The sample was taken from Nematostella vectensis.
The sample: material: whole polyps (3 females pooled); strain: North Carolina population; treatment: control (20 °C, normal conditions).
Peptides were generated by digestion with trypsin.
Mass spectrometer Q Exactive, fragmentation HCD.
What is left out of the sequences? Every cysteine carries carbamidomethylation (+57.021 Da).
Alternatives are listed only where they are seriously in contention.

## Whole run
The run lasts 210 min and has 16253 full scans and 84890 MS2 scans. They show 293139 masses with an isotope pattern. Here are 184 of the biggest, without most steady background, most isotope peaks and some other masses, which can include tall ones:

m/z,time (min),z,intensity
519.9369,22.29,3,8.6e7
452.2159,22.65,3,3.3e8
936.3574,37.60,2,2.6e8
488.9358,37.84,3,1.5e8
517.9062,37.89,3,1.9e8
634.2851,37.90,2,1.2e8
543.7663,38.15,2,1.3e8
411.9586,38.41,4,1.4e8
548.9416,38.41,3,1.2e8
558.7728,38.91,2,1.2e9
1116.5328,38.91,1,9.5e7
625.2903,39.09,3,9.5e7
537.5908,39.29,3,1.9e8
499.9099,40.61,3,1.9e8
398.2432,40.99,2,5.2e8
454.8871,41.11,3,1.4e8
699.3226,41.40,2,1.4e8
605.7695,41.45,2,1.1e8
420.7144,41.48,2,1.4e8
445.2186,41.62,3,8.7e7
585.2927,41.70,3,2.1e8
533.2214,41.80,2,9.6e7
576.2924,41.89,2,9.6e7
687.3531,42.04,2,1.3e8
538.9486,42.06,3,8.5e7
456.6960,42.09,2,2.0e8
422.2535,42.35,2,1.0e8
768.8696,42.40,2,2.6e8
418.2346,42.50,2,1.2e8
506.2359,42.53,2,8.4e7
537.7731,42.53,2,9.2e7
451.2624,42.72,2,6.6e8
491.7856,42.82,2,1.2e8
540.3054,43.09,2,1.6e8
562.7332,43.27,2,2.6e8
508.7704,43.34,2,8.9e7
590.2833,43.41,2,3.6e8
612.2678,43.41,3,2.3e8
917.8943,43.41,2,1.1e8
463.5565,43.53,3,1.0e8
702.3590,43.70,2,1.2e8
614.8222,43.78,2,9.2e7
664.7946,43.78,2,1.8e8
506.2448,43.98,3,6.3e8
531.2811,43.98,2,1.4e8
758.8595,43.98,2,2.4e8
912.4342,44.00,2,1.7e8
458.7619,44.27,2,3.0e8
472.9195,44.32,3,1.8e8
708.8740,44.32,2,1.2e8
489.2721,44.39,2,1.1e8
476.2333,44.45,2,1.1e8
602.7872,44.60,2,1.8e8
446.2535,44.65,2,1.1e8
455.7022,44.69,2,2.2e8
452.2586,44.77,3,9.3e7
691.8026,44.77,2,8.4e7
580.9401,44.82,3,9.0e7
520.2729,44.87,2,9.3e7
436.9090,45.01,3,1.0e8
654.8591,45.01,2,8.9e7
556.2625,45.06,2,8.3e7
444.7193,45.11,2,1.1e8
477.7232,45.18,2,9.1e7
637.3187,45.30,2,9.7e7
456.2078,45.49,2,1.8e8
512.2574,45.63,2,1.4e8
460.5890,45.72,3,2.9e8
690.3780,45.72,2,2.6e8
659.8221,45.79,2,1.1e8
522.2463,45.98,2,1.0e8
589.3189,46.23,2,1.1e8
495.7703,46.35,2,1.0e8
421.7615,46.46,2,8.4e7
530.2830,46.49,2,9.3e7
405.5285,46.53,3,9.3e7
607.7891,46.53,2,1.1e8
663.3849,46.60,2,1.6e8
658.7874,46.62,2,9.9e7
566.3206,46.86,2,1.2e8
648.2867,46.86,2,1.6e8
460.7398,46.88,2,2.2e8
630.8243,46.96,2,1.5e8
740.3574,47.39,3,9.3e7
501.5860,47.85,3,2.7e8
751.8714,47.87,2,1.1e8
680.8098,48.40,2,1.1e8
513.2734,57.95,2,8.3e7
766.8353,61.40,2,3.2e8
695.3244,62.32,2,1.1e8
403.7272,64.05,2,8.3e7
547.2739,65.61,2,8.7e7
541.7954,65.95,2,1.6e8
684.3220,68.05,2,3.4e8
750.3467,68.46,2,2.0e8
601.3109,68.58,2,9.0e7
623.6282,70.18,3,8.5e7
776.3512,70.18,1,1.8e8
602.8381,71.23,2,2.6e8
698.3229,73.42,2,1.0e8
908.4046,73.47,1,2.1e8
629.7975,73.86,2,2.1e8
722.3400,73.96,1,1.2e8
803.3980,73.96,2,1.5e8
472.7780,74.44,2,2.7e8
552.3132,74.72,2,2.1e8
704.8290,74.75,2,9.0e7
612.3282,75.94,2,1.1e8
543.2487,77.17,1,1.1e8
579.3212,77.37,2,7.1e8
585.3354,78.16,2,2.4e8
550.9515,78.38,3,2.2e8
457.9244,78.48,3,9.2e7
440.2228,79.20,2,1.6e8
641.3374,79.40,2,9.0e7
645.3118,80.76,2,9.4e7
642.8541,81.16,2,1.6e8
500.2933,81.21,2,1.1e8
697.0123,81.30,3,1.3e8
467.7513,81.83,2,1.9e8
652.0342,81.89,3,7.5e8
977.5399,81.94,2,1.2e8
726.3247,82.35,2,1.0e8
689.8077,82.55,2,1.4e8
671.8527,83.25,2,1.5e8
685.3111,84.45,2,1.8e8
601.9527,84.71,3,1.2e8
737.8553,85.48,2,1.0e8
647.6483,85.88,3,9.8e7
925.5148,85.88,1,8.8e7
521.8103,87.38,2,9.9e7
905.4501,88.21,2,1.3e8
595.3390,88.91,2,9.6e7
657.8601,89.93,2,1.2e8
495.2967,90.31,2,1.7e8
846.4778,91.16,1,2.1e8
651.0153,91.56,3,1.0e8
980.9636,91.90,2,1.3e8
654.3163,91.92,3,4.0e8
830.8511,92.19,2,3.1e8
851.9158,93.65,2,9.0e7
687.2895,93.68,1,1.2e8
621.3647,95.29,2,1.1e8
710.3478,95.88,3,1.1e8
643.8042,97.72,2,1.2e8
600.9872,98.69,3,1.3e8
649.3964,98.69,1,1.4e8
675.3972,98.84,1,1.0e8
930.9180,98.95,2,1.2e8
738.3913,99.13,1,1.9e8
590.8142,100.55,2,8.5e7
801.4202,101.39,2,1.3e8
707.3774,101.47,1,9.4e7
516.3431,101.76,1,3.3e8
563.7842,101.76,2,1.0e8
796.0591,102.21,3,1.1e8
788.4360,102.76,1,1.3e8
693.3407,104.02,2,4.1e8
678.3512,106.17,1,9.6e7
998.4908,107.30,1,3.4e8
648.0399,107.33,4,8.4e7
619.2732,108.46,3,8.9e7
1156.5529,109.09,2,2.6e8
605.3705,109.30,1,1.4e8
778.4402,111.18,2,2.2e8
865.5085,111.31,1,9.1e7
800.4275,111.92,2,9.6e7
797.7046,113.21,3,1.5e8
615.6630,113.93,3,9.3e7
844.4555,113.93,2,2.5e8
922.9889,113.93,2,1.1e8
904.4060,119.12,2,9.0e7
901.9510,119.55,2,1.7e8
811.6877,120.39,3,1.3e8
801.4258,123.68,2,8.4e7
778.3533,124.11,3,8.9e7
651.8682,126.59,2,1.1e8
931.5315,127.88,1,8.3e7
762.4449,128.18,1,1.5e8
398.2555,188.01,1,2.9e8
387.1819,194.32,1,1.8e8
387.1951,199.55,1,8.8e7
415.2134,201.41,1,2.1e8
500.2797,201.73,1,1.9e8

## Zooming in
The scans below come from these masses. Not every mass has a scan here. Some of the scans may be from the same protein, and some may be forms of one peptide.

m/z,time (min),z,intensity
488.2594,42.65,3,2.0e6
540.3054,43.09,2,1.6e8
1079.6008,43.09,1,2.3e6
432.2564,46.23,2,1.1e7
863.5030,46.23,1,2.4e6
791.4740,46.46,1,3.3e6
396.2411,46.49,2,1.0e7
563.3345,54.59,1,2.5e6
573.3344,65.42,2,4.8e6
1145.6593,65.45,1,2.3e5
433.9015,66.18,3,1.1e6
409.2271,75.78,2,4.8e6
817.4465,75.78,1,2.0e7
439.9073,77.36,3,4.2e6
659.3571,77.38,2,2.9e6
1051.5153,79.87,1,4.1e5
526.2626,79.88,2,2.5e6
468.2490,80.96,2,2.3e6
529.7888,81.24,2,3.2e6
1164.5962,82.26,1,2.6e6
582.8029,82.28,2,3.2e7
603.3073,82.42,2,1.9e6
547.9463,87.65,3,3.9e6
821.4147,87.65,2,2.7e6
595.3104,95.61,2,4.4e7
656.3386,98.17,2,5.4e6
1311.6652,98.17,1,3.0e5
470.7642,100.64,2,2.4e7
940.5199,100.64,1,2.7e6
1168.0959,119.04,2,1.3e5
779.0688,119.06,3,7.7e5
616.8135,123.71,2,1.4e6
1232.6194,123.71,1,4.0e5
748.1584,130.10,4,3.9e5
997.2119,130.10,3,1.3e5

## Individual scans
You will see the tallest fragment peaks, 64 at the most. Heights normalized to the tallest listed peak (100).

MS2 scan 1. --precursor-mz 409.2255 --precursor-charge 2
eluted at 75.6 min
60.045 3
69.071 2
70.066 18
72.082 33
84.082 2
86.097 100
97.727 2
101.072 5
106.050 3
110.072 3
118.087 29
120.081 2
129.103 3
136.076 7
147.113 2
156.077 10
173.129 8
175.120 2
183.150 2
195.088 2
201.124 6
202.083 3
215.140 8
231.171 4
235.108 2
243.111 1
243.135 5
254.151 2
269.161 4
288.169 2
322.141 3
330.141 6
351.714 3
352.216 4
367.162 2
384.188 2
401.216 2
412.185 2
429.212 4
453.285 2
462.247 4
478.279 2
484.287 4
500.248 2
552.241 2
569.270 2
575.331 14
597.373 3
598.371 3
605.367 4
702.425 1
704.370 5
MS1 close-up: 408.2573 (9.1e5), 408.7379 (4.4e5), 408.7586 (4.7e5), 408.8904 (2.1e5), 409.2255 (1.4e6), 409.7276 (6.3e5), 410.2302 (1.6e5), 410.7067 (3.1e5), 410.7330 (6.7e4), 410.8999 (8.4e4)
Ion assignments: y(1) +V (118.087); y(2) +L (231.171); b(2) +SN (202.083); b(3) +Q (330.141); b(4) +V (429.212); b(5) +A (500.248); b(4)-NH3 (412.185); b(6)-H2O (569.270); a(1) (60.045); a(4) (401.216); int. SL-CO (173.129); int. SL (201.124); int. NQ (243.111); imm. V (72.082); imm. L/I (86.097); imm. Q (101.072)
Suggested sequence: SNQVASLV
P(correct): 99%

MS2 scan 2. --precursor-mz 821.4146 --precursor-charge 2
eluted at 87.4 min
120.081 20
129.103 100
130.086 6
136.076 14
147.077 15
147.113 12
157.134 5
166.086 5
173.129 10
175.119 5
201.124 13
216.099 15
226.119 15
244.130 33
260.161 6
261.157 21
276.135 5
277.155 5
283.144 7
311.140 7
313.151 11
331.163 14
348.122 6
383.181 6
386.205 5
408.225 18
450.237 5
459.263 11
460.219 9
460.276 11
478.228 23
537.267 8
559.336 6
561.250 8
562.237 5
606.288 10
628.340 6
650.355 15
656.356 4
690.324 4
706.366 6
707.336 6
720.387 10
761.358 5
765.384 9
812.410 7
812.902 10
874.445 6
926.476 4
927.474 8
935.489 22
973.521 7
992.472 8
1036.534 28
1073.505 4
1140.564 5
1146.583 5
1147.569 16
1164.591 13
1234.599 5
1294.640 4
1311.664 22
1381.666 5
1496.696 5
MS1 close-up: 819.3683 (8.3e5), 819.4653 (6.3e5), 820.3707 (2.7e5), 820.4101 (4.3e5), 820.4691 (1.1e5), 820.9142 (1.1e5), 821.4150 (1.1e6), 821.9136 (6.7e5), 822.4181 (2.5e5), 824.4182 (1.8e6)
Ion assignments: y(1) +K (147.113); y(2) +N (261.157); y(3) +F (408.225); y(4) +E (537.267); y(5) +L (650.355); y(6) +D (765.384); y(8) +GL (935.489); y(9) +T (1036.534); y(10) +Q (1164.591); y(11) +F (1311.664); y(12)++ +K (720.387); b(3) +SDK (331.163); b(4) +F (478.228); b(5) +Q (606.288); b(6) +T (707.336); b(9) +GLD (992.472); b(11) +LE (1234.599); b(12) +F (1381.666); y(1)-H2O (129.103); y(1)-NH3 (130.086); y(2)-NH3 (244.130); y(10)-H2O (1146.583); y(10)-NH3 (1147.569); y(11)-NH3 (1294.640); b(3)-H2O (313.151); b(4)-H2O (460.219); a(4) (450.237); p-H2O++ (812.410); p-NH3++ (812.902); int. FQ (276.135); imm. F (120.081)
Suggested sequence: SDKFQTGLDLEFNK
P(correct): 99%

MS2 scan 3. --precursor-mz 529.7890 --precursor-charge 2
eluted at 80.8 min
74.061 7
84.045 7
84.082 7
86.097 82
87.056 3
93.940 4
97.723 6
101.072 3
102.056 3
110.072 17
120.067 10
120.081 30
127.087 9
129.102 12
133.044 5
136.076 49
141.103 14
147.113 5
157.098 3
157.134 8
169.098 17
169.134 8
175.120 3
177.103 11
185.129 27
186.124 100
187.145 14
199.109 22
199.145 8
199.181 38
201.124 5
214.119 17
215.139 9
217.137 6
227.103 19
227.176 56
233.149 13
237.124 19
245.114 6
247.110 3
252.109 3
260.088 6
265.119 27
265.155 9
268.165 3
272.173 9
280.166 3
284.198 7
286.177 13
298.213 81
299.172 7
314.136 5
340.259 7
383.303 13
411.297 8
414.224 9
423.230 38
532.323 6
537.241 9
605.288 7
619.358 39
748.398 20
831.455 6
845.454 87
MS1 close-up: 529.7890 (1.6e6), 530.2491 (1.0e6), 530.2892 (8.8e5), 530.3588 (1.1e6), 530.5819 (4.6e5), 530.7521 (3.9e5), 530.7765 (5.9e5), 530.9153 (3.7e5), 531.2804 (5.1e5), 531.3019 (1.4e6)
Ion assignments: y(1) +R (175.120); y(2) +P (272.173); y(4) +FL (532.323); y(5) +S (619.358); y(6) +E (748.398); y(7) +P (845.454); y(7)++ (423.230); b(2) +NV (214.119); y(7)-H2O++ (414.224); a(1) (87.056); a(2) (186.124); int. PES (314.136); imm. E-H2O (84.045); imm. L/I (86.097); imm. E (102.056); imm. F (120.081)
Suggested sequence: NVPESFLPR
P(correct): 99%

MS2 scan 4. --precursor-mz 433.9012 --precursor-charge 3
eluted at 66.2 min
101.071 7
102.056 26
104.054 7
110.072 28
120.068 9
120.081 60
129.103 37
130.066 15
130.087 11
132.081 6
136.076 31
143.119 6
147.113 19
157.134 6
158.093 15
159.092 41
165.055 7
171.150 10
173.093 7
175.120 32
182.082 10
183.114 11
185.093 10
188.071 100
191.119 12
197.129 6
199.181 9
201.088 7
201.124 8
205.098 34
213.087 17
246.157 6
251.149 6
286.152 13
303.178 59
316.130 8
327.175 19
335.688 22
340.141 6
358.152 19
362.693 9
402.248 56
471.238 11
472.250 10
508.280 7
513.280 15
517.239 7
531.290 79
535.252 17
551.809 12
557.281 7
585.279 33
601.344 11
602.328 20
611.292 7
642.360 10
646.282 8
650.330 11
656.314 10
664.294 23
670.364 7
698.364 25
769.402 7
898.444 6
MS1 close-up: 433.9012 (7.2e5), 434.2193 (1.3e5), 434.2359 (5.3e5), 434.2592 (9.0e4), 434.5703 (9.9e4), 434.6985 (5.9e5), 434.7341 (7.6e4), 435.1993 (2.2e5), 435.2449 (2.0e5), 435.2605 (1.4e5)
Ion assignments: y(1) +R (175.120); y(2) +A (246.157); y(3) +G (303.178); y(4) +V (402.248); y(5) +E (531.290); y(6) +A (602.328); b(3) +GYH (358.152); b(4) +L (471.238); b(5) +N (585.279); b(6) +I (698.364); b(7) +A (769.402); b(8) +E (898.444); y(1)-NH3 (158.093); y(3)-NH3 (286.152); y(5)-H2O (513.280); b(3)-H2O (340.141); a(5) (557.281); imm. E (102.056); imm. H (110.072); imm. Y (136.076)
Suggested sequence: GYHLNIAEVGAR
P(correct): 99%

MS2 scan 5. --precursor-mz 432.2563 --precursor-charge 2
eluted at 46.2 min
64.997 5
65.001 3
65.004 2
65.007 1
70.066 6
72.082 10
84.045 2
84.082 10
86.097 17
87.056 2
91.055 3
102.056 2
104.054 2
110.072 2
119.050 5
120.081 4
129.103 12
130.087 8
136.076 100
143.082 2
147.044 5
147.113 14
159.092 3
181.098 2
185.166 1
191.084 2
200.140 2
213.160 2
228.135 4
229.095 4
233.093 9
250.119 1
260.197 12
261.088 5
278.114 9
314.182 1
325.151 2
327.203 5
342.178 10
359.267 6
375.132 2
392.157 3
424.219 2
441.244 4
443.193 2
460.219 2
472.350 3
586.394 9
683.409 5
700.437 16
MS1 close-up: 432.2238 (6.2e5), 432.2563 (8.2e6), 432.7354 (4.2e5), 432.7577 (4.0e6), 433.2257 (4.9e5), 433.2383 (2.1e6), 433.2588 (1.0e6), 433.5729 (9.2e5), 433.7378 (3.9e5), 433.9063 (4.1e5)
Ion assignments: y(1) +K (147.113); y(2) +L (260.197); y(3) +V (359.267); y(4) +L (472.350); y(5) +N (586.394); y(6) +N (700.437); b(2) +YN (278.114); b(3) +N (392.157); y(1)-H2O (129.103); y(1)-NH3 (130.087); y(6)-NH3 (683.409); b(2)-NH3 (261.088); b(3)-NH3 (375.132); a(2) (250.119); int. LV-CO (185.166); int. NL-CO (200.140); int. LV (213.160); int. NL (228.135); int. NN (229.095); int. NLV (327.203); int. NNL (342.178); int. NNLV (441.244); imm. V (72.082); imm. K-NH3 (84.082); imm. L/I (86.097); imm. N (87.056); imm. Y (136.076)
Suggested sequence: YNNLVLK
P(correct): 99%

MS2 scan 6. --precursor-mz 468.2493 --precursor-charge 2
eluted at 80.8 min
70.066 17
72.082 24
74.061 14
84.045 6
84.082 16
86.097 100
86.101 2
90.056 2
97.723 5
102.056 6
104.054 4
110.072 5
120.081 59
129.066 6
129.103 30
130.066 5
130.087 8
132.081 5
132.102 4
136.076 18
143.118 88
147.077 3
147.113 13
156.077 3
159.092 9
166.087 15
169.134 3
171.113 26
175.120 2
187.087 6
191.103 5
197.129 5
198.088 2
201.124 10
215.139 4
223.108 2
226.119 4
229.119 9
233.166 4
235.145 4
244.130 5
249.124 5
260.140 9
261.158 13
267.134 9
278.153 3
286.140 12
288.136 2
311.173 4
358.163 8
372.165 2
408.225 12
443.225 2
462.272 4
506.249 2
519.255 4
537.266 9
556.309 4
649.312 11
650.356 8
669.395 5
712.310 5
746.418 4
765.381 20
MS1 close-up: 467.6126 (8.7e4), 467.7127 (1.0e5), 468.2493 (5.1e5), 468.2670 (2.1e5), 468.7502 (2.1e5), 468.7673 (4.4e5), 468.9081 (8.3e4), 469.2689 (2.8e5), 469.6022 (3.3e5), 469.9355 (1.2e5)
Against scan 2, this peptide measures about 706.33 Da lighter. Shared peaks include scan 2's y(1), y(2), y(3), y(4), y(5) and y(6). Moved by the same mass: that scan's b(9) to 286.140 (b(3) here).
Ion assignments: y(1) +K (147.113); y(2) +N (261.158); y(3) +F (408.225); y(4) +E (537.266); y(5) +L (650.356); y(6) +D (765.381); b(2) +GL (171.113); b(3) +D (286.140); y(1)-H2O (129.103); y(1)-NH3 (130.087); y(2)-NH3 (244.130); y(4)-H2O (519.255); a(2) (143.118); int. LD-CO (201.124); int. LD (229.119); int. DLE (358.163); imm. E-H2O (84.045); imm. K-NH3 (84.082); imm. L/I (86.097); imm. E (102.056); imm. F (120.081)
Suggested sequence: GLDLEFNK
P(correct): 99%

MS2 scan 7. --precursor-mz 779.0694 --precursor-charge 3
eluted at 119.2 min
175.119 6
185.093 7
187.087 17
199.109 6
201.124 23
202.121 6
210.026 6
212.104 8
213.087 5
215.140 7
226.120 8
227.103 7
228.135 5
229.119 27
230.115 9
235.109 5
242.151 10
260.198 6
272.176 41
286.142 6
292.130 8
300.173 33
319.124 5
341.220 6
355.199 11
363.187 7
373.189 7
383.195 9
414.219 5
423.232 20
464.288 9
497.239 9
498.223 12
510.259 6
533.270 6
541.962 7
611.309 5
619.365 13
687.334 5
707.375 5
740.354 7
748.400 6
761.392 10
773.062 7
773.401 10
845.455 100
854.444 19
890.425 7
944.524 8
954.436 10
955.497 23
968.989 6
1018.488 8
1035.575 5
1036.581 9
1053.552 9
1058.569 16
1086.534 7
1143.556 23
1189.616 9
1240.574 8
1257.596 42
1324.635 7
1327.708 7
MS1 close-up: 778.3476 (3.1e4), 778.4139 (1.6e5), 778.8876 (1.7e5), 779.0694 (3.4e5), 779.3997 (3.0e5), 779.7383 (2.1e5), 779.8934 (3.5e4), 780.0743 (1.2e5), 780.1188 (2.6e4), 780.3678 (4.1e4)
Relative to scan 3, the neutral mass is about 1276.62 Da heavier. The peaks in common include scan 3's y(1), y(2), y(5), y(6), y(7) and y(7)++.
Ion assignments: y(1) +R (175.119); y(2) +P (272.176); y(5) +SFL (619.365); y(6) +E (748.400); y(7) +P (845.455); y(7)++ (423.232); y(8) +V (944.524); y(9) +N (1058.569); y(10) +M (1189.616); y(14)++ (854.444); y(18)++ (1053.552); b(2) +QT (230.115); b(9) (1018.488); y(7)-H2O++ (414.219); y(12)-H2O++ (707.375); b(2)-H2O (212.104); b(2)-NH3 (213.087); b(4)-NH3 (383.195); b(5)-H2O (497.239); b(5)-NH3 (498.223); b(6)-NH3 (611.309); b(7)-NH3 (740.354); b(12)-H2O++ (687.334); a(2) (202.121); p-H2O+++ (773.062); p-NH3+++ (773.401); int. PE-CO (199.109); int. LD-CO (201.124); int. PE (227.103); int. LD (229.119); int. SF (235.109); int. GLD (286.142)
Suggested sequence: QTGLDLEFNKMNVPESFLPR
P(correct): 99%

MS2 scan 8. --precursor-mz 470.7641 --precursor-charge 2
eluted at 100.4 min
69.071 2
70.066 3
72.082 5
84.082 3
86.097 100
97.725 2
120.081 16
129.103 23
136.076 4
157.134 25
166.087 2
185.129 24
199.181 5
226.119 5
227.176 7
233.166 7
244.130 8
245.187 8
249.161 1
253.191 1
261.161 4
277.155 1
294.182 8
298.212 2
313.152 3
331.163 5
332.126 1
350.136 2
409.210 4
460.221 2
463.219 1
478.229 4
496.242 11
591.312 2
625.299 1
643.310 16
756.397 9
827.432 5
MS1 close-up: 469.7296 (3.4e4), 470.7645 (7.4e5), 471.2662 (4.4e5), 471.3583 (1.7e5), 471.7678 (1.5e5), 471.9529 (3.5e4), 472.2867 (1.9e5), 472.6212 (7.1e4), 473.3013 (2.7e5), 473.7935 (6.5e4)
Ion assignments: y(1) +F (166.087); y(2) +K (294.182); y(3) +D (409.210); y(4) +S (496.242); y(5) +F (643.310); y(6) +I (756.397); y(7) +A (827.432); b(2) +LA (185.129); b(3) +I (298.212); y(2)-NH3 (277.155); y(4)-H2O (478.229); y(5)-H2O (625.299); y(5)-H2O++ (313.152); a(2) (157.134); int. IF-CO (233.166); int. DK (244.130); int. IF (261.161); int. SDK (331.163); int. FSD-H2O (332.126); int. FSD (350.136); int. IFSD (463.219); imm. K-NH3 (84.082); imm. L/I (86.097); imm. F (120.081)
Suggested sequence: LAIFSDKF
P(correct): 99%

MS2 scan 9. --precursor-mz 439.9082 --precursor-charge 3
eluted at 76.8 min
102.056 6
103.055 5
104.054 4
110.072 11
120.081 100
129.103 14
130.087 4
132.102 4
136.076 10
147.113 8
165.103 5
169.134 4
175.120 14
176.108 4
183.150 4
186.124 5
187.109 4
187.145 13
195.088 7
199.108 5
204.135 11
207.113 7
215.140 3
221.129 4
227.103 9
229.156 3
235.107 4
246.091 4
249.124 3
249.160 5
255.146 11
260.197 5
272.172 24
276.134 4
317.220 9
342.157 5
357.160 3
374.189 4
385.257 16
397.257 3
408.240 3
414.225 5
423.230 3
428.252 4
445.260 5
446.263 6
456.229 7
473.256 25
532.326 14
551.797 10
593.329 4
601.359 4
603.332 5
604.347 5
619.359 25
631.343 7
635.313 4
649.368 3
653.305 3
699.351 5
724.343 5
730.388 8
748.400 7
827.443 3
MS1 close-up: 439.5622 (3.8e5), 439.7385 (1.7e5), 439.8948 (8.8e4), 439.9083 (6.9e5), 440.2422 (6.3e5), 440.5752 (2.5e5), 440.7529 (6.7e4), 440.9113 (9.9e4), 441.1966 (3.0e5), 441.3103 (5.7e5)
Relative to scan 3, the neutral mass is about 259.14 Da heavier. Recurring here: scan 3's y(1), y(2), y(4), y(5), y(6) and y(7)++. Moved by the same mass: scan 3's b(2) to 473.256 (b(4) here).
Ion assignments: y(1) +R (175.120); y(2) +P (272.172); y(3) +L (385.257); y(4) +F (532.326); y(5) +S (619.359); y(6) +E (748.400); y(7)++ +P (423.230); b(3) +KMN (374.189); b(4) +V (473.256); b(6) +PE (699.351); y(2)-NH3 (255.146); y(6)-H2O (730.388); y(7)-H2O (827.443); y(7)-H2O++ (414.225); b(3)-NH3 (357.160); b(4)-NH3 (456.229); a(4) (445.260); int. PE-CO (199.108); int. SF-CO (207.113); int. PE (227.103); int. SF (235.107); int. MN (246.091); imm. E (102.056); imm. M (104.054); imm. F (120.081)
Suggested sequence: KMNVPESFLPR
P(correct): 99%

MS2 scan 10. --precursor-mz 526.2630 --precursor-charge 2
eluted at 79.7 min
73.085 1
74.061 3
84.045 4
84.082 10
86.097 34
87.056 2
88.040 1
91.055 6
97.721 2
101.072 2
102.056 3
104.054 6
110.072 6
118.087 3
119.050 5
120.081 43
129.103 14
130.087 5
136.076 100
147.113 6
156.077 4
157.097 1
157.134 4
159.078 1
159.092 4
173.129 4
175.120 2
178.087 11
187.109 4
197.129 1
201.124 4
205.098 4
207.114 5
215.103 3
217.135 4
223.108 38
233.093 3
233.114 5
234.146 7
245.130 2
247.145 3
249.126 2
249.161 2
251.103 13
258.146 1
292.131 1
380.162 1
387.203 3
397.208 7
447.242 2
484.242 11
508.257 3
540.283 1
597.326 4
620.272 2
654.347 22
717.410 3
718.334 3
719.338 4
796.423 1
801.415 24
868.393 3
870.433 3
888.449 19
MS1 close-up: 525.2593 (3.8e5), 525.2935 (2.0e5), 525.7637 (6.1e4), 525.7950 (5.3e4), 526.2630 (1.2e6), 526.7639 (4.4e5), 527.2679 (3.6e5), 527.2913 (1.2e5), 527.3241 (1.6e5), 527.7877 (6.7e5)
Ion assignments: y(1) +K (147.113); y(2) +S (234.146); y(3) +Y (397.208); y(4) +S (484.242); y(5) +L (597.326); y(6) +G (654.347); y(7) +F (801.415); y(8) +S (888.449); b(2) +YS (251.103); y(1)-H2O (129.103); y(1)-NH3 (130.087); y(8)-H2O (870.433); b(2)-H2O (233.093); b(3)-H2O (380.162); a(2) (223.108); int. LS-CO (173.129); int. LS (201.124); int. FG (205.098); int. GLS (258.146); int. SFG (292.131); imm. K-NH3 (84.082); imm. L/I (86.097); imm. F (120.081); imm. Y (136.076)
Suggested sequence: YSFGLSYSK
P(correct): 99%

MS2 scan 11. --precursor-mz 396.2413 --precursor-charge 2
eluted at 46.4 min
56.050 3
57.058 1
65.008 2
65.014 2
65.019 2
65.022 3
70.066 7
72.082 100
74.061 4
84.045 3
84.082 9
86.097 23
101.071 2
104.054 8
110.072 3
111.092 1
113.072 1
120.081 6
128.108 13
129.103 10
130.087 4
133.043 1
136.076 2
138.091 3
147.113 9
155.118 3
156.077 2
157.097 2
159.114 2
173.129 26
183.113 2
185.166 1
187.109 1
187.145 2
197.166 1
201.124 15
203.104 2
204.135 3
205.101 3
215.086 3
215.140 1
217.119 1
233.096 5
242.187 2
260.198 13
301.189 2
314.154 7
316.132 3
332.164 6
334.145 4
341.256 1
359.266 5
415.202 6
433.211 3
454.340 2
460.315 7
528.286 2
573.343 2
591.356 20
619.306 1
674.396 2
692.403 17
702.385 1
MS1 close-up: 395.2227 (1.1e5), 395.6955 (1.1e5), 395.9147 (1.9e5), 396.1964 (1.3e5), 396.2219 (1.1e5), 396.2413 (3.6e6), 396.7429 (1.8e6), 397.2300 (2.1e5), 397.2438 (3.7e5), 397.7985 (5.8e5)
Ion assignments: y(1) +K (147.113); y(2) +L (260.198); y(3) +V (359.266); y(4) +T (460.315); y(5) +M (591.356); y(6) +T (692.403); b(2) +VT (201.124); b(3) +M (332.164); b(4) +T (433.211); y(1)-H2O (129.103); y(1)-NH3 (130.087); y(2)-H2O (242.187); y(3)-H2O (341.256); y(5)-H2O (573.343); y(6)-H2O (674.396); b(2)-H2O (183.113); b(3)-H2O (314.154); b(4)-H2O (415.202); a(2) (173.129); int. TM-CO (205.101); int. TM-H2O (215.086); int. TM (233.096); int. TMT-H2O (316.132); int. TMT (334.145); imm. V (72.082); imm. T (74.061); imm. K-NH3 (84.082); imm. L/I (86.097); imm. M (104.054)
Suggested sequence: VTMTVLK
P(correct): 99%

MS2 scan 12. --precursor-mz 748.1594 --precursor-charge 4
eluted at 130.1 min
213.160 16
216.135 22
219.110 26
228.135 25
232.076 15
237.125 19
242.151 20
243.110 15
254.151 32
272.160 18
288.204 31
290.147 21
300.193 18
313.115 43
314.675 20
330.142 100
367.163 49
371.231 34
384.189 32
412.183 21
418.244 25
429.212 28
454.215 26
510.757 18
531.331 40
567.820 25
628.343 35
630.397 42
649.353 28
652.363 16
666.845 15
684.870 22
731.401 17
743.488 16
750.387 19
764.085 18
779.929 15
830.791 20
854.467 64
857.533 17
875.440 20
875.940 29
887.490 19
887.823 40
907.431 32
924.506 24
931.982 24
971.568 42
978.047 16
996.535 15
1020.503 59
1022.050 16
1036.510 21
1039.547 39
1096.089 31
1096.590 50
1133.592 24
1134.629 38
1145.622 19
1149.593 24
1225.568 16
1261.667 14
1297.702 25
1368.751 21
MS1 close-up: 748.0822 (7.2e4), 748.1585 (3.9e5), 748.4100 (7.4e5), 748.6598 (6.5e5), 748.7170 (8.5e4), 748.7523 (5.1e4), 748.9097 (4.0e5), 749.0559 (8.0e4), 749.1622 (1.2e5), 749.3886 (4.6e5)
Ion assignments: y(2) +DR (290.147); y(3) +K (418.244); y(4) +L (531.331); y(5) +V (630.397); y(6) +L (743.488); y(7) +N (857.533); y(8) +N (971.568); y(9) +Y (1134.629); y(9)++ (567.820); y(10) +Y (1297.702); y(10)++ (649.353); y(11)++ +A (684.870); y(12)++ +M (750.387); y(14)++ +SY (875.440); y(15)++ +L (931.982); y(17)++ +SK (1039.547); y(18)++ +I (1096.089); y(19)++ +V (1145.622); y(19)+++ (764.085); y(21)+++ +SL (830.791); y(22)+++ +A (854.467); y(23)+++ +V (887.490); b(3) +SNQ (330.142); b(4) +V (429.212); b(3)-NH3 (313.115); b(4)-NH3 (412.183); int. LV (213.160); int. SK (216.135); int. QV (228.135); int. NQ (243.110); int. ASL-H2O (254.151); int. ASL (272.160); int. SLV (300.193); int. VASL (371.231); y(14)++ 13C (875.940); y(23)+++ 13C (887.823); y(18)++ 13C (1096.590)
Suggested sequence: SNQVASLVISKLSYMAYYNNLVLKDR
P(correct): 99%

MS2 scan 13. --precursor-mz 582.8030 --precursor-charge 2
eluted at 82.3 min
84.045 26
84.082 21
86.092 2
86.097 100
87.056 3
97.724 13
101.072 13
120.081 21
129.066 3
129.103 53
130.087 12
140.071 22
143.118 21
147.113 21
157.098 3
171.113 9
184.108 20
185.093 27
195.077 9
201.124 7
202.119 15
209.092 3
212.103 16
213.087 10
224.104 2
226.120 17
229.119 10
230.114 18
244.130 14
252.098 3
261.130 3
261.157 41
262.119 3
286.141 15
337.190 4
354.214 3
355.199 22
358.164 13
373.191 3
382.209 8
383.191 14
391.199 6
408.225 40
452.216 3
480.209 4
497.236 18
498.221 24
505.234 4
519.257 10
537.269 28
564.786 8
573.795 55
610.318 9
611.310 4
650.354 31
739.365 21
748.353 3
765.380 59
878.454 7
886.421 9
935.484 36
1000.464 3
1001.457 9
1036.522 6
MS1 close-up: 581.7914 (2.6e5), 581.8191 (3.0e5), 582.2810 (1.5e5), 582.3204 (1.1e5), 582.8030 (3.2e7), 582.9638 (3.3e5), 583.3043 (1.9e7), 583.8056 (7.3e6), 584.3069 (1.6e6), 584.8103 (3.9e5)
Relative to scan 6, this peptide measures about 229.11 Da heavier. Recurring here: that scan's y(1), y(2), y(3), y(4), y(5) and y(6).
Ion assignments: y(1) +K (147.113); y(2) +N (261.157); y(3) +F (408.225); y(4) +E (537.269); y(5) +L (650.354); y(6) +D (765.380); y(6)++ (383.191); y(8) +GL (935.484); b(2) +QT (230.114); y(1)-H2O (129.103); y(1)-NH3 (130.087); y(2)-NH3 (244.130); y(3)-NH3 (391.199); y(4)-H2O (519.257); y(6)-NH3 (748.353); b(2)-H2O (212.103); b(2)-NH3 (213.087); b(4)-H2O (382.209); b(5)-H2O (497.236); b(5)-NH3 (498.221); b(6)-H2O (610.318); b(6)-NH3 (611.310); b(7)-H2O (739.365); b(9)-NH3 (1001.457); a(1) (101.072); a(2) (202.119); p-H2O++ (573.795); int. GL-CO (143.118); int. GL (171.113); int. LD-CO (201.124); int. LD (229.119); int. FN (262.119); int. GLD (286.141); int. DLE (358.164); int. DLEF (505.234); imm. E-H2O (84.045); imm. K-NH3 (84.082); imm. L/I (86.097); imm. N (87.056); imm. F (120.081)
Suggested sequence: QTGLDLEFNK
P(correct): 99%

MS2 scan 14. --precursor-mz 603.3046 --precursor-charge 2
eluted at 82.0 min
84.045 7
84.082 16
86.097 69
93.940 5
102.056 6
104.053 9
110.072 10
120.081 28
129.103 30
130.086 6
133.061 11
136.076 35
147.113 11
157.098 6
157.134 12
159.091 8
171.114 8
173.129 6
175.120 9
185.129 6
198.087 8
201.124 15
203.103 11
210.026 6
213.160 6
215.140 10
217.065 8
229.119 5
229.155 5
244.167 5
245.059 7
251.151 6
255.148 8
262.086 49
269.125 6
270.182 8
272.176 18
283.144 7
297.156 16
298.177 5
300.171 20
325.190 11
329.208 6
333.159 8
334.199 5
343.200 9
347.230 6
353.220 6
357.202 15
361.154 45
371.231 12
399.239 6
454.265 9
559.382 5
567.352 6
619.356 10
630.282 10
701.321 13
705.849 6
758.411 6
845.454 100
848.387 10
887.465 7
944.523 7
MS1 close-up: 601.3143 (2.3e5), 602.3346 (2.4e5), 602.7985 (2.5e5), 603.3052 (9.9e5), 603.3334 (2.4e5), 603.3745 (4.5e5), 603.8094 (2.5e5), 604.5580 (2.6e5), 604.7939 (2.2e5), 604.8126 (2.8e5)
Against scan 9, the neutral mass is about 112.11 Da lighter. Shared peaks include that scan's y(1), y(2) and y(5). Moved by the same mass: that scan's b(3) to 262.086 (b(2) here), b(4) to 361.154 (b(3) here).
Ion assignments: y(1) +R (175.120); y(2) +P (272.176); y(5) +SFL (619.356); y(7) +PE (845.454); y(8) +V (944.523); b(2) +M[+15.9949]N (262.086); b(3) +V (361.154); y(2)-NH3 (255.148); b(2)-CH4SO (198.087); b(2)-NH3 (245.059); b(3)-CH4SO (297.156); a(3) (333.159); imm. E-H2O (84.045); imm. L/I (86.097); imm. E (102.056); imm. M (104.053); imm. F (120.081)
Suggested sequence: M[+15.9949]NVPESFLPR
P(correct): 98%

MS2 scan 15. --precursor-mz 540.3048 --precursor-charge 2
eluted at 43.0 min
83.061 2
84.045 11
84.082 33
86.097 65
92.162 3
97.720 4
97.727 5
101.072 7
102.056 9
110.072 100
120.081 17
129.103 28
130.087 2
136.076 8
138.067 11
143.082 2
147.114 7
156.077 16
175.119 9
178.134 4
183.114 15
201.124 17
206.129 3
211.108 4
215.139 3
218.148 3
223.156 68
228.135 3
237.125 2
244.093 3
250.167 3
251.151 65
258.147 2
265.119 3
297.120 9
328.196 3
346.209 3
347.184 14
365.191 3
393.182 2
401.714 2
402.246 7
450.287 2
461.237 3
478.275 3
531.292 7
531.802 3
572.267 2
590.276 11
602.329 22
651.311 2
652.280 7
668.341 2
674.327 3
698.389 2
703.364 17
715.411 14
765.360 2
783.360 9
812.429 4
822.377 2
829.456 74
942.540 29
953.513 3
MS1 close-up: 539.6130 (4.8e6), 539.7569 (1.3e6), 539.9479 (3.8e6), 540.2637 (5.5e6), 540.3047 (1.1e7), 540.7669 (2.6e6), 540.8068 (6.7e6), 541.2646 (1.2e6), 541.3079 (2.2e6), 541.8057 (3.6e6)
Relative to scan 4, this peptide measures about 220.09 Da lighter. Shared peaks include scan 4's y(1), y(4), y(5) and y(6). Moved by the same mass: that scan's b(4) to 251.151 (b(2) here), b(5) to 365.191 (b(3) here), b(6) to 478.275 (b(4) here).
Ion assignments: y(1) +R (175.119); y(4) +VGA (402.246); y(5) +E (531.292); y(6) +A (602.329); y(7) +I (715.411); y(8) +N (829.456); y(9) +L (942.540); b(2) +HL (251.151); b(3) +N (365.191); b(4) +I (478.275); y(7)-NH3 (698.389); y(8)-NH3 (812.429); b(3)-H2O (347.184); a(2) (223.156); a(4) (450.287); int. LN (228.135); imm. E-H2O (84.045); imm. L/I (86.097); imm. E (102.056); imm. H (110.072)
Suggested sequence: HLNIAEVGAR
P(correct): 99%

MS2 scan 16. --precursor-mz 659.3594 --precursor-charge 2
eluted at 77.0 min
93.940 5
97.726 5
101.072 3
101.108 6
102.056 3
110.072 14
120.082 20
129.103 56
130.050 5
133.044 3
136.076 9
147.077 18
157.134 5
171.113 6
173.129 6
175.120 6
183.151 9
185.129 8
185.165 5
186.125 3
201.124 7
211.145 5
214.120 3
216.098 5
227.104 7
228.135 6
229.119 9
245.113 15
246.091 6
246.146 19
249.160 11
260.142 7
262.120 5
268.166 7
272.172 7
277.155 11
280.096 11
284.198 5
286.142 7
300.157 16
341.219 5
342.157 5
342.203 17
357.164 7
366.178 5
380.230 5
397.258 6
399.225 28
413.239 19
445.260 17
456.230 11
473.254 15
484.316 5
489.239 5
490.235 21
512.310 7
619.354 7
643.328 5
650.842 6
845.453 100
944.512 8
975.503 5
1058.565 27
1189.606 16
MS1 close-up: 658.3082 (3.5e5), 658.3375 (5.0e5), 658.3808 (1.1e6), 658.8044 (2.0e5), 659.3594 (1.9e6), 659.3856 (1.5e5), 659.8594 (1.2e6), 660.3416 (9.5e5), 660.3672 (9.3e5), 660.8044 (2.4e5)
The same neutral mass as scan 9, in a different charge state and at about the same time. Shared peaks include that scan's b(4), y(1), y(2) and y(5).
Ion assignments: y(1) +R (175.120); y(2) +P (272.172); y(5) +SFL (619.354); y(7) +PE (845.453); y(8) +V (944.512); y(9) +N (1058.565); y(10) +M (1189.606); b(2) +KM (260.142); b(4) +NV (473.254); b(3)-NH3 (357.164); b(4)-NH3 (456.230); a(1) (101.108); a(4) (445.260); p-NH3++ (650.842); imm. E (102.056); imm. F (120.082)
Suggested sequence: KMNVPESFLPR
P(correct): 99%

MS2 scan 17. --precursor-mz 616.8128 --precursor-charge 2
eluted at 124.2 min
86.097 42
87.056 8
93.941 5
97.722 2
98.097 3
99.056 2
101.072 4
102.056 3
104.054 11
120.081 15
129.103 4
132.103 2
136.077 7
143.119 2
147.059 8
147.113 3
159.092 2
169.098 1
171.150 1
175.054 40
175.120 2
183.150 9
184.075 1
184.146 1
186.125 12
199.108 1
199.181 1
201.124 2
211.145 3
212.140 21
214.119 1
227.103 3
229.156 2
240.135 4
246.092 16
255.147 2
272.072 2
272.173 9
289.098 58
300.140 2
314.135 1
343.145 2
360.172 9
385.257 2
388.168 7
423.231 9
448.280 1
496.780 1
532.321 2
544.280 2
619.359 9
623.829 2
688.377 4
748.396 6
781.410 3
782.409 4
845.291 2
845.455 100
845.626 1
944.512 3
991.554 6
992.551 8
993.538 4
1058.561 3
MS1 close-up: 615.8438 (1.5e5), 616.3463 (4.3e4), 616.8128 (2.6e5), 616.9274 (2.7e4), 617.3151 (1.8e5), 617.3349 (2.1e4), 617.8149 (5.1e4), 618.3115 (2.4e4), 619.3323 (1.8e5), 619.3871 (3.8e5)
Compared with scan 14, this peptide measures about 27.02 Da heavier. The peaks in common include that scan's y(1), y(2), y(5) and y(7). Moved by the same mass: scan 14's b(2) to 289.098, b(3) to 388.168.
Ion assignments: y(1) +R (175.120); y(2) +P (272.173); y(3) +L (385.257); y(4) +F (532.321); y(5) +S (619.359); y(6) +E (748.396); y(7) +P (845.455); y(7)++ (423.231); y(9) +NV (1058.561); b(1) +[+43.0058]-M (175.054); b(2) +N (289.098); b(3) +V (388.168); y(2)-NH3 (255.147); b(2)-NH3 (272.072); a(1) (147.059); a(3) (360.172); int. LP-CO (183.150); int. NV-CO (186.125); int. PE-CO (199.108); int. LP (211.145); int. NV (214.119); int. PE (227.103); int. PES (314.135); imm. L/I (86.097); imm. N (87.056); imm. E (102.056); imm. M (104.054); imm. F (120.081)
Suggested sequence: [+43.0058]-MNVPESFLPR
P(correct): 90%

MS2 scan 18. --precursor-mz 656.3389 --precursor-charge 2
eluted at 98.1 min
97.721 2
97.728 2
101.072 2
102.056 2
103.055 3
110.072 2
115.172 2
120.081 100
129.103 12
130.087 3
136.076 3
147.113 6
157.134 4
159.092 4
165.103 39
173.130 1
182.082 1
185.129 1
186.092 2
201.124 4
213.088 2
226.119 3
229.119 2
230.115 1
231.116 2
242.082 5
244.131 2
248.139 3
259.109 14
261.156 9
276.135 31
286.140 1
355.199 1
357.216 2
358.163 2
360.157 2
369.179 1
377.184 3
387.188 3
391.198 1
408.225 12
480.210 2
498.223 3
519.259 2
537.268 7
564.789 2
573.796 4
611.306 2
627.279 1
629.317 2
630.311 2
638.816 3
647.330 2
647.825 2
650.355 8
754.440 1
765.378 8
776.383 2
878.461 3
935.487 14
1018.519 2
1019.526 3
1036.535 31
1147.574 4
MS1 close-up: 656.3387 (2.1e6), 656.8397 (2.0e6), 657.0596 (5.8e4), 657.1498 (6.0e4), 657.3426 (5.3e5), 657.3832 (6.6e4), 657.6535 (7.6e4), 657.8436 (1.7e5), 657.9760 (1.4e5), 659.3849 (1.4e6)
Relative to scan 13, the neutral mass is about 147.07 Da heavier. Shared peaks include that scan's y(1), y(2), y(3), y(4), y(5), y(6) and y(8). Shifted by that mass: scan 13's b(2) to 377.184 (b(3) here).
Ion assignments: y(1) +K (147.113); y(2) +N (261.156); y(3) +F (408.225); y(4) +E (537.268); y(5) +L (650.355); y(6) +D (765.378); y(7) +L (878.461); y(8) +G (935.487); y(9) +T (1036.535); b(2) +FQ (276.135); b(3) +T (377.184); y(1)-H2O (129.103); y(1)-NH3 (130.087); y(2)-NH3 (244.131); y(3)-NH3 (391.198); y(4)-H2O (519.259); y(9)-H2O (1018.519); y(10)-NH3 (1147.574); y(10)-H2O++ (573.796); b(2)-NH3 (259.109); b(3)-NH3 (360.157); a(2) (248.139); p-H2O++ (647.330); p-NH3++ (647.825); int. LD-CO (201.124); int. LD (229.119); int. QT (230.115); int. GLD (286.140); int. DLE (358.163); int. TGLD (387.188); imm. Q (101.072); imm. E (102.056); imm. F (120.081)
Suggested sequence: FQTGLDLEFNK
P(correct): 99%

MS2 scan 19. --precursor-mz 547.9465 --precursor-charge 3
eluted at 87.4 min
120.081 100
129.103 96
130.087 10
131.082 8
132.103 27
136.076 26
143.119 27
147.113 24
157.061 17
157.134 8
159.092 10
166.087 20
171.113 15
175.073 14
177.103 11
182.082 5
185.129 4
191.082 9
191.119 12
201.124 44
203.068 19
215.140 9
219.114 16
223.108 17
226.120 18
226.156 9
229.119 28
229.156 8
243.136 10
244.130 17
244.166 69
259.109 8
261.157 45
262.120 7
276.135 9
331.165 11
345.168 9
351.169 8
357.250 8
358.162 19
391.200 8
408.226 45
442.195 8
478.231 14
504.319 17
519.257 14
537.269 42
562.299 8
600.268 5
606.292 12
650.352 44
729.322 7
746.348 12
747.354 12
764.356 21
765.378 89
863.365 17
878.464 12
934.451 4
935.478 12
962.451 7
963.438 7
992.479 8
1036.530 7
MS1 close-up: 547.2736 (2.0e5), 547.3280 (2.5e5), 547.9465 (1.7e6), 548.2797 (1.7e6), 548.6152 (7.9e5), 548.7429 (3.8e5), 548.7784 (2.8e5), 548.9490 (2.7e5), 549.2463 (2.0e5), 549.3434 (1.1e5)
Same neutral mass as scan 2, at another charge and at about the same time. Recurring here: scan 2's y(1), y(2), y(3), y(4), y(5), y(6), y(8) and y(9).
Ion assignments: y(1) +K (147.113); y(2) +N (261.157); y(2)++ (131.082); y(3) +F (408.226); y(4) +E (537.269); y(5) +L (650.352); y(6) +D (765.378); y(7) +L (878.464); y(8) +G (935.478); y(9) +T (1036.530); b(2) +SD (203.068); b(3) +K (331.165); b(3)++ (166.087); b(4) +F (478.231); b(5) +Q (606.292); b(7) +TG (764.356); b(9) +LD (992.479); y(1)-H2O (129.103); y(1)-NH3 (130.087); y(2)-NH3 (244.130); y(3)-NH3 (391.200); y(4)-H2O (519.257); b(6)-H2O++ (345.168); b(7)-H2O (746.348); a(2) (175.073); int. GL-CO (143.119); int. GL (171.113); int. LD-CO (201.124); int. LE-CO (215.140); int. LD (229.119); int. LE (243.136); int. FN (262.120); int. FQ (276.135); int. DLE (358.162); imm. F (120.081)
Suggested sequence: SDKFQTGLDLEFNK
P(correct): 99%

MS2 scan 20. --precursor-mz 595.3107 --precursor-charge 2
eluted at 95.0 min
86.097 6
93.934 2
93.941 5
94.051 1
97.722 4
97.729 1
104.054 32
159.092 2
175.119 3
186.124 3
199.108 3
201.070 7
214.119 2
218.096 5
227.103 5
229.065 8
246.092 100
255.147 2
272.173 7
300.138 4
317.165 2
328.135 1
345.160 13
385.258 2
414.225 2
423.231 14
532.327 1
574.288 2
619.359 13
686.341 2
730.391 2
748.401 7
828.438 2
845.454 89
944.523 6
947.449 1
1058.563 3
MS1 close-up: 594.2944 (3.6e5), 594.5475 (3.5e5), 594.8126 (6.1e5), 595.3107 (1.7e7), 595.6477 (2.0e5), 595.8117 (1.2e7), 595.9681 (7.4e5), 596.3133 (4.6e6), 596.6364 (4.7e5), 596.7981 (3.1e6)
Against scan 14, this peptide measures about 15.99 Da lighter. Shared peaks include that scan's y(1), y(2), y(5), y(7) and y(8). Moved by the same mass: scan 14's b(2) to 246.092, b(3) to 345.160.
Ion assignments: y(1) +R (175.119); y(2) +P (272.173); y(3) +L (385.258); y(4) +F (532.327); y(5) +S (619.359); y(6) +E (748.401); y(7) +P (845.454); y(7)++ (423.231); y(8) +V (944.523); y(9) +N (1058.563); b(2) +MN (246.092); b(3) +V (345.160); y(2)-NH3 (255.147); y(6)-H2O (730.391); y(7)-H2O++ (414.225); b(2)-NH3 (229.065); b(3)-NH3 (328.135); a(2) (218.096); a(3) (317.165); int. NV-CO (186.124); int. PE-CO (199.108); int. NV (214.119); int. PE (227.103); int. PESFL (574.288); imm. L/I (86.097); imm. M (104.054)
Suggested sequence: MNVPESFLPR
P(correct): 99%

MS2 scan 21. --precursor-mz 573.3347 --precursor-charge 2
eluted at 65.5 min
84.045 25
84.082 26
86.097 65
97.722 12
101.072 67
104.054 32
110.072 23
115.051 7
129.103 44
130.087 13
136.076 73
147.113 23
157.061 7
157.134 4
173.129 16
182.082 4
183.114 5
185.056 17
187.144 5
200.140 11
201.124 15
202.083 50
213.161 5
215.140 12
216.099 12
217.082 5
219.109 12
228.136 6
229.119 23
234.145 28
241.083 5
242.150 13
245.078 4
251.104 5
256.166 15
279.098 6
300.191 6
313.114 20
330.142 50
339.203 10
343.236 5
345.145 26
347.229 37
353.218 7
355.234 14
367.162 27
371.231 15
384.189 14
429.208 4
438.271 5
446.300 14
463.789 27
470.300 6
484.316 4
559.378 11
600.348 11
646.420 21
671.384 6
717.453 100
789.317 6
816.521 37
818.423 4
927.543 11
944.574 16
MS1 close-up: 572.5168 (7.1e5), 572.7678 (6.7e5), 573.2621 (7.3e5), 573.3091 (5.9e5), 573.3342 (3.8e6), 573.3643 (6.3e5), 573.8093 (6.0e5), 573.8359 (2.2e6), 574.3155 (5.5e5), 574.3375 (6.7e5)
Against scan 1, the neutral mass is about 328.22 Da heavier. Recurring here: scan 1's b(2), b(3) and b(4). Shifted by that mass: that scan's y(1) to 446.300 (y(4) here), y(2) to 559.378 (y(5) here).
Ion assignments: y(1) +K (147.113); y(2) +S (234.145); y(3) +I (347.229); y(4) +V (446.300); y(5) +L (559.378); y(6) +S (646.420); y(7) +A (717.453); y(8) +V (816.521); y(9) +Q (944.574); b(2) +SN (202.083); b(3) +Q (330.142); b(4) +V (429.208); y(1)-H2O (129.103); y(1)-NH3 (130.087); y(9)-NH3 (927.543); y(9)-H2O++ (463.789); b(2)-NH3 (185.056); b(3)-NH3 (313.114); int. SL-CO (173.129); int. SL-H2O (183.114); int. QV-CO (200.140); int. SL (201.124); int. LV (213.161); int. QV (228.136); int. SLV (300.191); int. VASL (371.231); imm. Q-NH3 (84.045); imm. K-NH3 (84.082); imm. L/I (86.097); imm. Q (101.072)
Suggested sequence: SNQVASLVISK
P(correct): 99%

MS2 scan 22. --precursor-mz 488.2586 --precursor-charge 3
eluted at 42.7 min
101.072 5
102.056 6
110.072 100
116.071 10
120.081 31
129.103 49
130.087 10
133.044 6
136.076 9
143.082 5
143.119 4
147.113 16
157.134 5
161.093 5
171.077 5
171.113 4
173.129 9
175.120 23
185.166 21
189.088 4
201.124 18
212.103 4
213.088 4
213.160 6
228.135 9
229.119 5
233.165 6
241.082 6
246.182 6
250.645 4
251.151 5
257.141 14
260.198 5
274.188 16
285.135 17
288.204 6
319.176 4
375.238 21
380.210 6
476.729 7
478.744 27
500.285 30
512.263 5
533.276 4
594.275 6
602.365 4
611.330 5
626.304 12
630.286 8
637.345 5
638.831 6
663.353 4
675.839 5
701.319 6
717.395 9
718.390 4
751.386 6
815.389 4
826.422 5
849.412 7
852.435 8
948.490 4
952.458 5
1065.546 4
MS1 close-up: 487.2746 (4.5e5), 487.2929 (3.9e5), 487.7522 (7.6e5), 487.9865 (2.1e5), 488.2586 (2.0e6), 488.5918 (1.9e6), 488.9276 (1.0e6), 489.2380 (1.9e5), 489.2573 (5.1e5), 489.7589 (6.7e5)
Ion assignments: y(1) +R (175.120); y(2) +V (274.188); y(4) +PE (500.285); y(4)++ (250.645); y(5) +H (637.345); y(5)++ (319.176); y(6) +N (751.386); y(7) +T (852.435); y(9) +NV (1065.546); y(9)++ (533.276); y(11)++ +FI (663.353); b(2) +HF (285.135); b(4) +IN (512.263); b(5) +V (611.330); b(7) +TN (826.422); b(3)-H2O (380.210); a(2) (257.141); int. VT-CO (173.129); int. VT (201.124); int. IN (228.135); int. EV (229.119); imm. E (102.056); imm. H (110.072); imm. F (120.081)
Suggested sequence: HFINVTNHPEVR
P(correct): 99%

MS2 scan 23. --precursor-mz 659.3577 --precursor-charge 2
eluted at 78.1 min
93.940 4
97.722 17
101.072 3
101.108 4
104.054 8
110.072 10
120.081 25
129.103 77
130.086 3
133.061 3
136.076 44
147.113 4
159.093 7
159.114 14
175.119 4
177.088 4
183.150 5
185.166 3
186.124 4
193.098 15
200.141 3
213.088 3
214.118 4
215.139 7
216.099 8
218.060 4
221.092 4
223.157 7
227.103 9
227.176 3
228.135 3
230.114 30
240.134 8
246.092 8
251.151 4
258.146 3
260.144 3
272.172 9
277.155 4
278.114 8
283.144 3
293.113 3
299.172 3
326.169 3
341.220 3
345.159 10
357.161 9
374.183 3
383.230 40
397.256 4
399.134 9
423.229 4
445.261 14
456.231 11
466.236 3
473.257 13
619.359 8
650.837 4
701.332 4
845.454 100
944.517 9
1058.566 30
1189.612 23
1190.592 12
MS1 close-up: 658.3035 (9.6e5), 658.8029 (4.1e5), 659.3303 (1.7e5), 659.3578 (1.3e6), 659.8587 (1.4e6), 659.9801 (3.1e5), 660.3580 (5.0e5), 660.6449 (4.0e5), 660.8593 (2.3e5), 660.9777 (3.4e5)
Same neutral mass as scan 9, in a different charge state. Shared peaks include scan 9's b(3), b(4), y(1), y(2), y(5) and y(7)++.
Ion assignments: y(1) +R (175.119); y(2) +P (272.172); y(5) +SFL (619.359); y(7) +PE (845.454); y(7)++ (423.229); y(8) +V (944.517); y(9) +N (1058.566); y(10) +M (1189.612); b(2) +KM (260.144); b(3) +N (374.183); b(4) +V (473.257); b(3)-NH3 (357.161); b(4)-NH3 (456.231); a(1) (101.108); a(4) (445.261); p-NH3++ (650.837); int. VPE (326.169); int. MNV (345.159); imm. M (104.054); imm. F (120.081)
Suggested sequence: KMNVPESFLPR
P(correct): 99%

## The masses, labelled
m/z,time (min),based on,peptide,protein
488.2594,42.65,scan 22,HFINVTNHPEVR,Vitellogenin (A7S177)
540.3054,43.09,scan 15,HLNIAEVGAR,Vitellogenin (A7S177)
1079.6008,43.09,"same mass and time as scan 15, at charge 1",HLNIAEVGAR,Vitellogenin (A7S177)
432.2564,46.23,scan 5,YNNLVLK,Vitellogenin (A7S177)
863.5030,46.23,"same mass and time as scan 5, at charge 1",YNNLVLK,Vitellogenin (A7S177)
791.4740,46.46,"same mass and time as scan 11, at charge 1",VTMTVLK,Vitellogenin (A7S177)
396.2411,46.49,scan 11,VTMTVLK,Vitellogenin (A7S177)
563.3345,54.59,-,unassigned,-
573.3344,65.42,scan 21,SNQVASLVISK,Vitellogenin (A7S177)
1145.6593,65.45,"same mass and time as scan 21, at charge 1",SNQVASLVISK,Vitellogenin (A7S177)
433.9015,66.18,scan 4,GYHLNIAEVGAR,Vitellogenin (A7S177)
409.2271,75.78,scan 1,SNQVASLV,Vitellogenin (A7S177)
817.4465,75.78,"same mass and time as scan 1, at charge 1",SNQVASLV,Vitellogenin (A7S177)
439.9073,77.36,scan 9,KMNVPESFLPR,Vitellogenin (A7S177)
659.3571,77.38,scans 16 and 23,KMNVPESFLPR,Vitellogenin (A7S177)
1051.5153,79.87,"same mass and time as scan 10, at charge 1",YSFGLSYSK,Vitellogenin (A7S177)
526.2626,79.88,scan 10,YSFGLSYSK,Vitellogenin (A7S177)
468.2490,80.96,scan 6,GLDLEFNK,Vitellogenin (A7S177)
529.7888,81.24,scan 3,NVPESFLPR,Vitellogenin (A7S177)
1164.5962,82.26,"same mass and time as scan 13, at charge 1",QTGLDLEFNK,Vitellogenin (A7S177)
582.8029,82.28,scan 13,QTGLDLEFNK,Vitellogenin (A7S177)
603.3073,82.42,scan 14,M[+15.9949]NVPESFLPR,Vitellogenin (A7S177)
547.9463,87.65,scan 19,SDKFQTGLDLEFNK,Vitellogenin (A7S177)
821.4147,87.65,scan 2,SDKFQTGLDLEFNK,Vitellogenin (A7S177)
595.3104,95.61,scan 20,MNVPESFLPR,Vitellogenin (A7S177)
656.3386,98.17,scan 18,FQTGLDLEFNK,Vitellogenin (A7S177)
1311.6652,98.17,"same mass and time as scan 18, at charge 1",FQTGLDLEFNK,Vitellogenin (A7S177)
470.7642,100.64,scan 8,LAIFSDKF,Vitellogenin (A7S177)
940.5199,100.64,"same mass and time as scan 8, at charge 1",LAIFSDKF,Vitellogenin (A7S177)
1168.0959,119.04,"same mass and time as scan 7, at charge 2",QTGLDLEFNKMNVPESFLPR,Vitellogenin (A7S177)
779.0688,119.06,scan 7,QTGLDLEFNKMNVPESFLPR,Vitellogenin (A7S177)
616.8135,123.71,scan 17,[+43.0058]-MNVPESFLPR,Vitellogenin (A7S177)
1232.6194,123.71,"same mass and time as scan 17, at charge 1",[+43.0058]-MNVPESFLPR,Vitellogenin (A7S177)
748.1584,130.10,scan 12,SNQVASLVISKLSYMAYYNNLVLKDR,Vitellogenin (A7S177)
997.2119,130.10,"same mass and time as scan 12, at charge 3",SNQVASLVISKLSYMAYYNNLVLKDR,Vitellogenin (A7S177)

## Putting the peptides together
- Scans 1, 2, 3, 4, 5, 6, 7, 8, 9, 10, 11, 12, 13, 14, 15, 16, 17, 18, 19, 20, 21, 22 and 23: 18 peptides of Vitellogenin (NEMVEDRAFT_v1g205229, A7S177). These scans cover residues 613-631, 666-691, 705-713, 717-744 and 756-767 of its 1488 residues.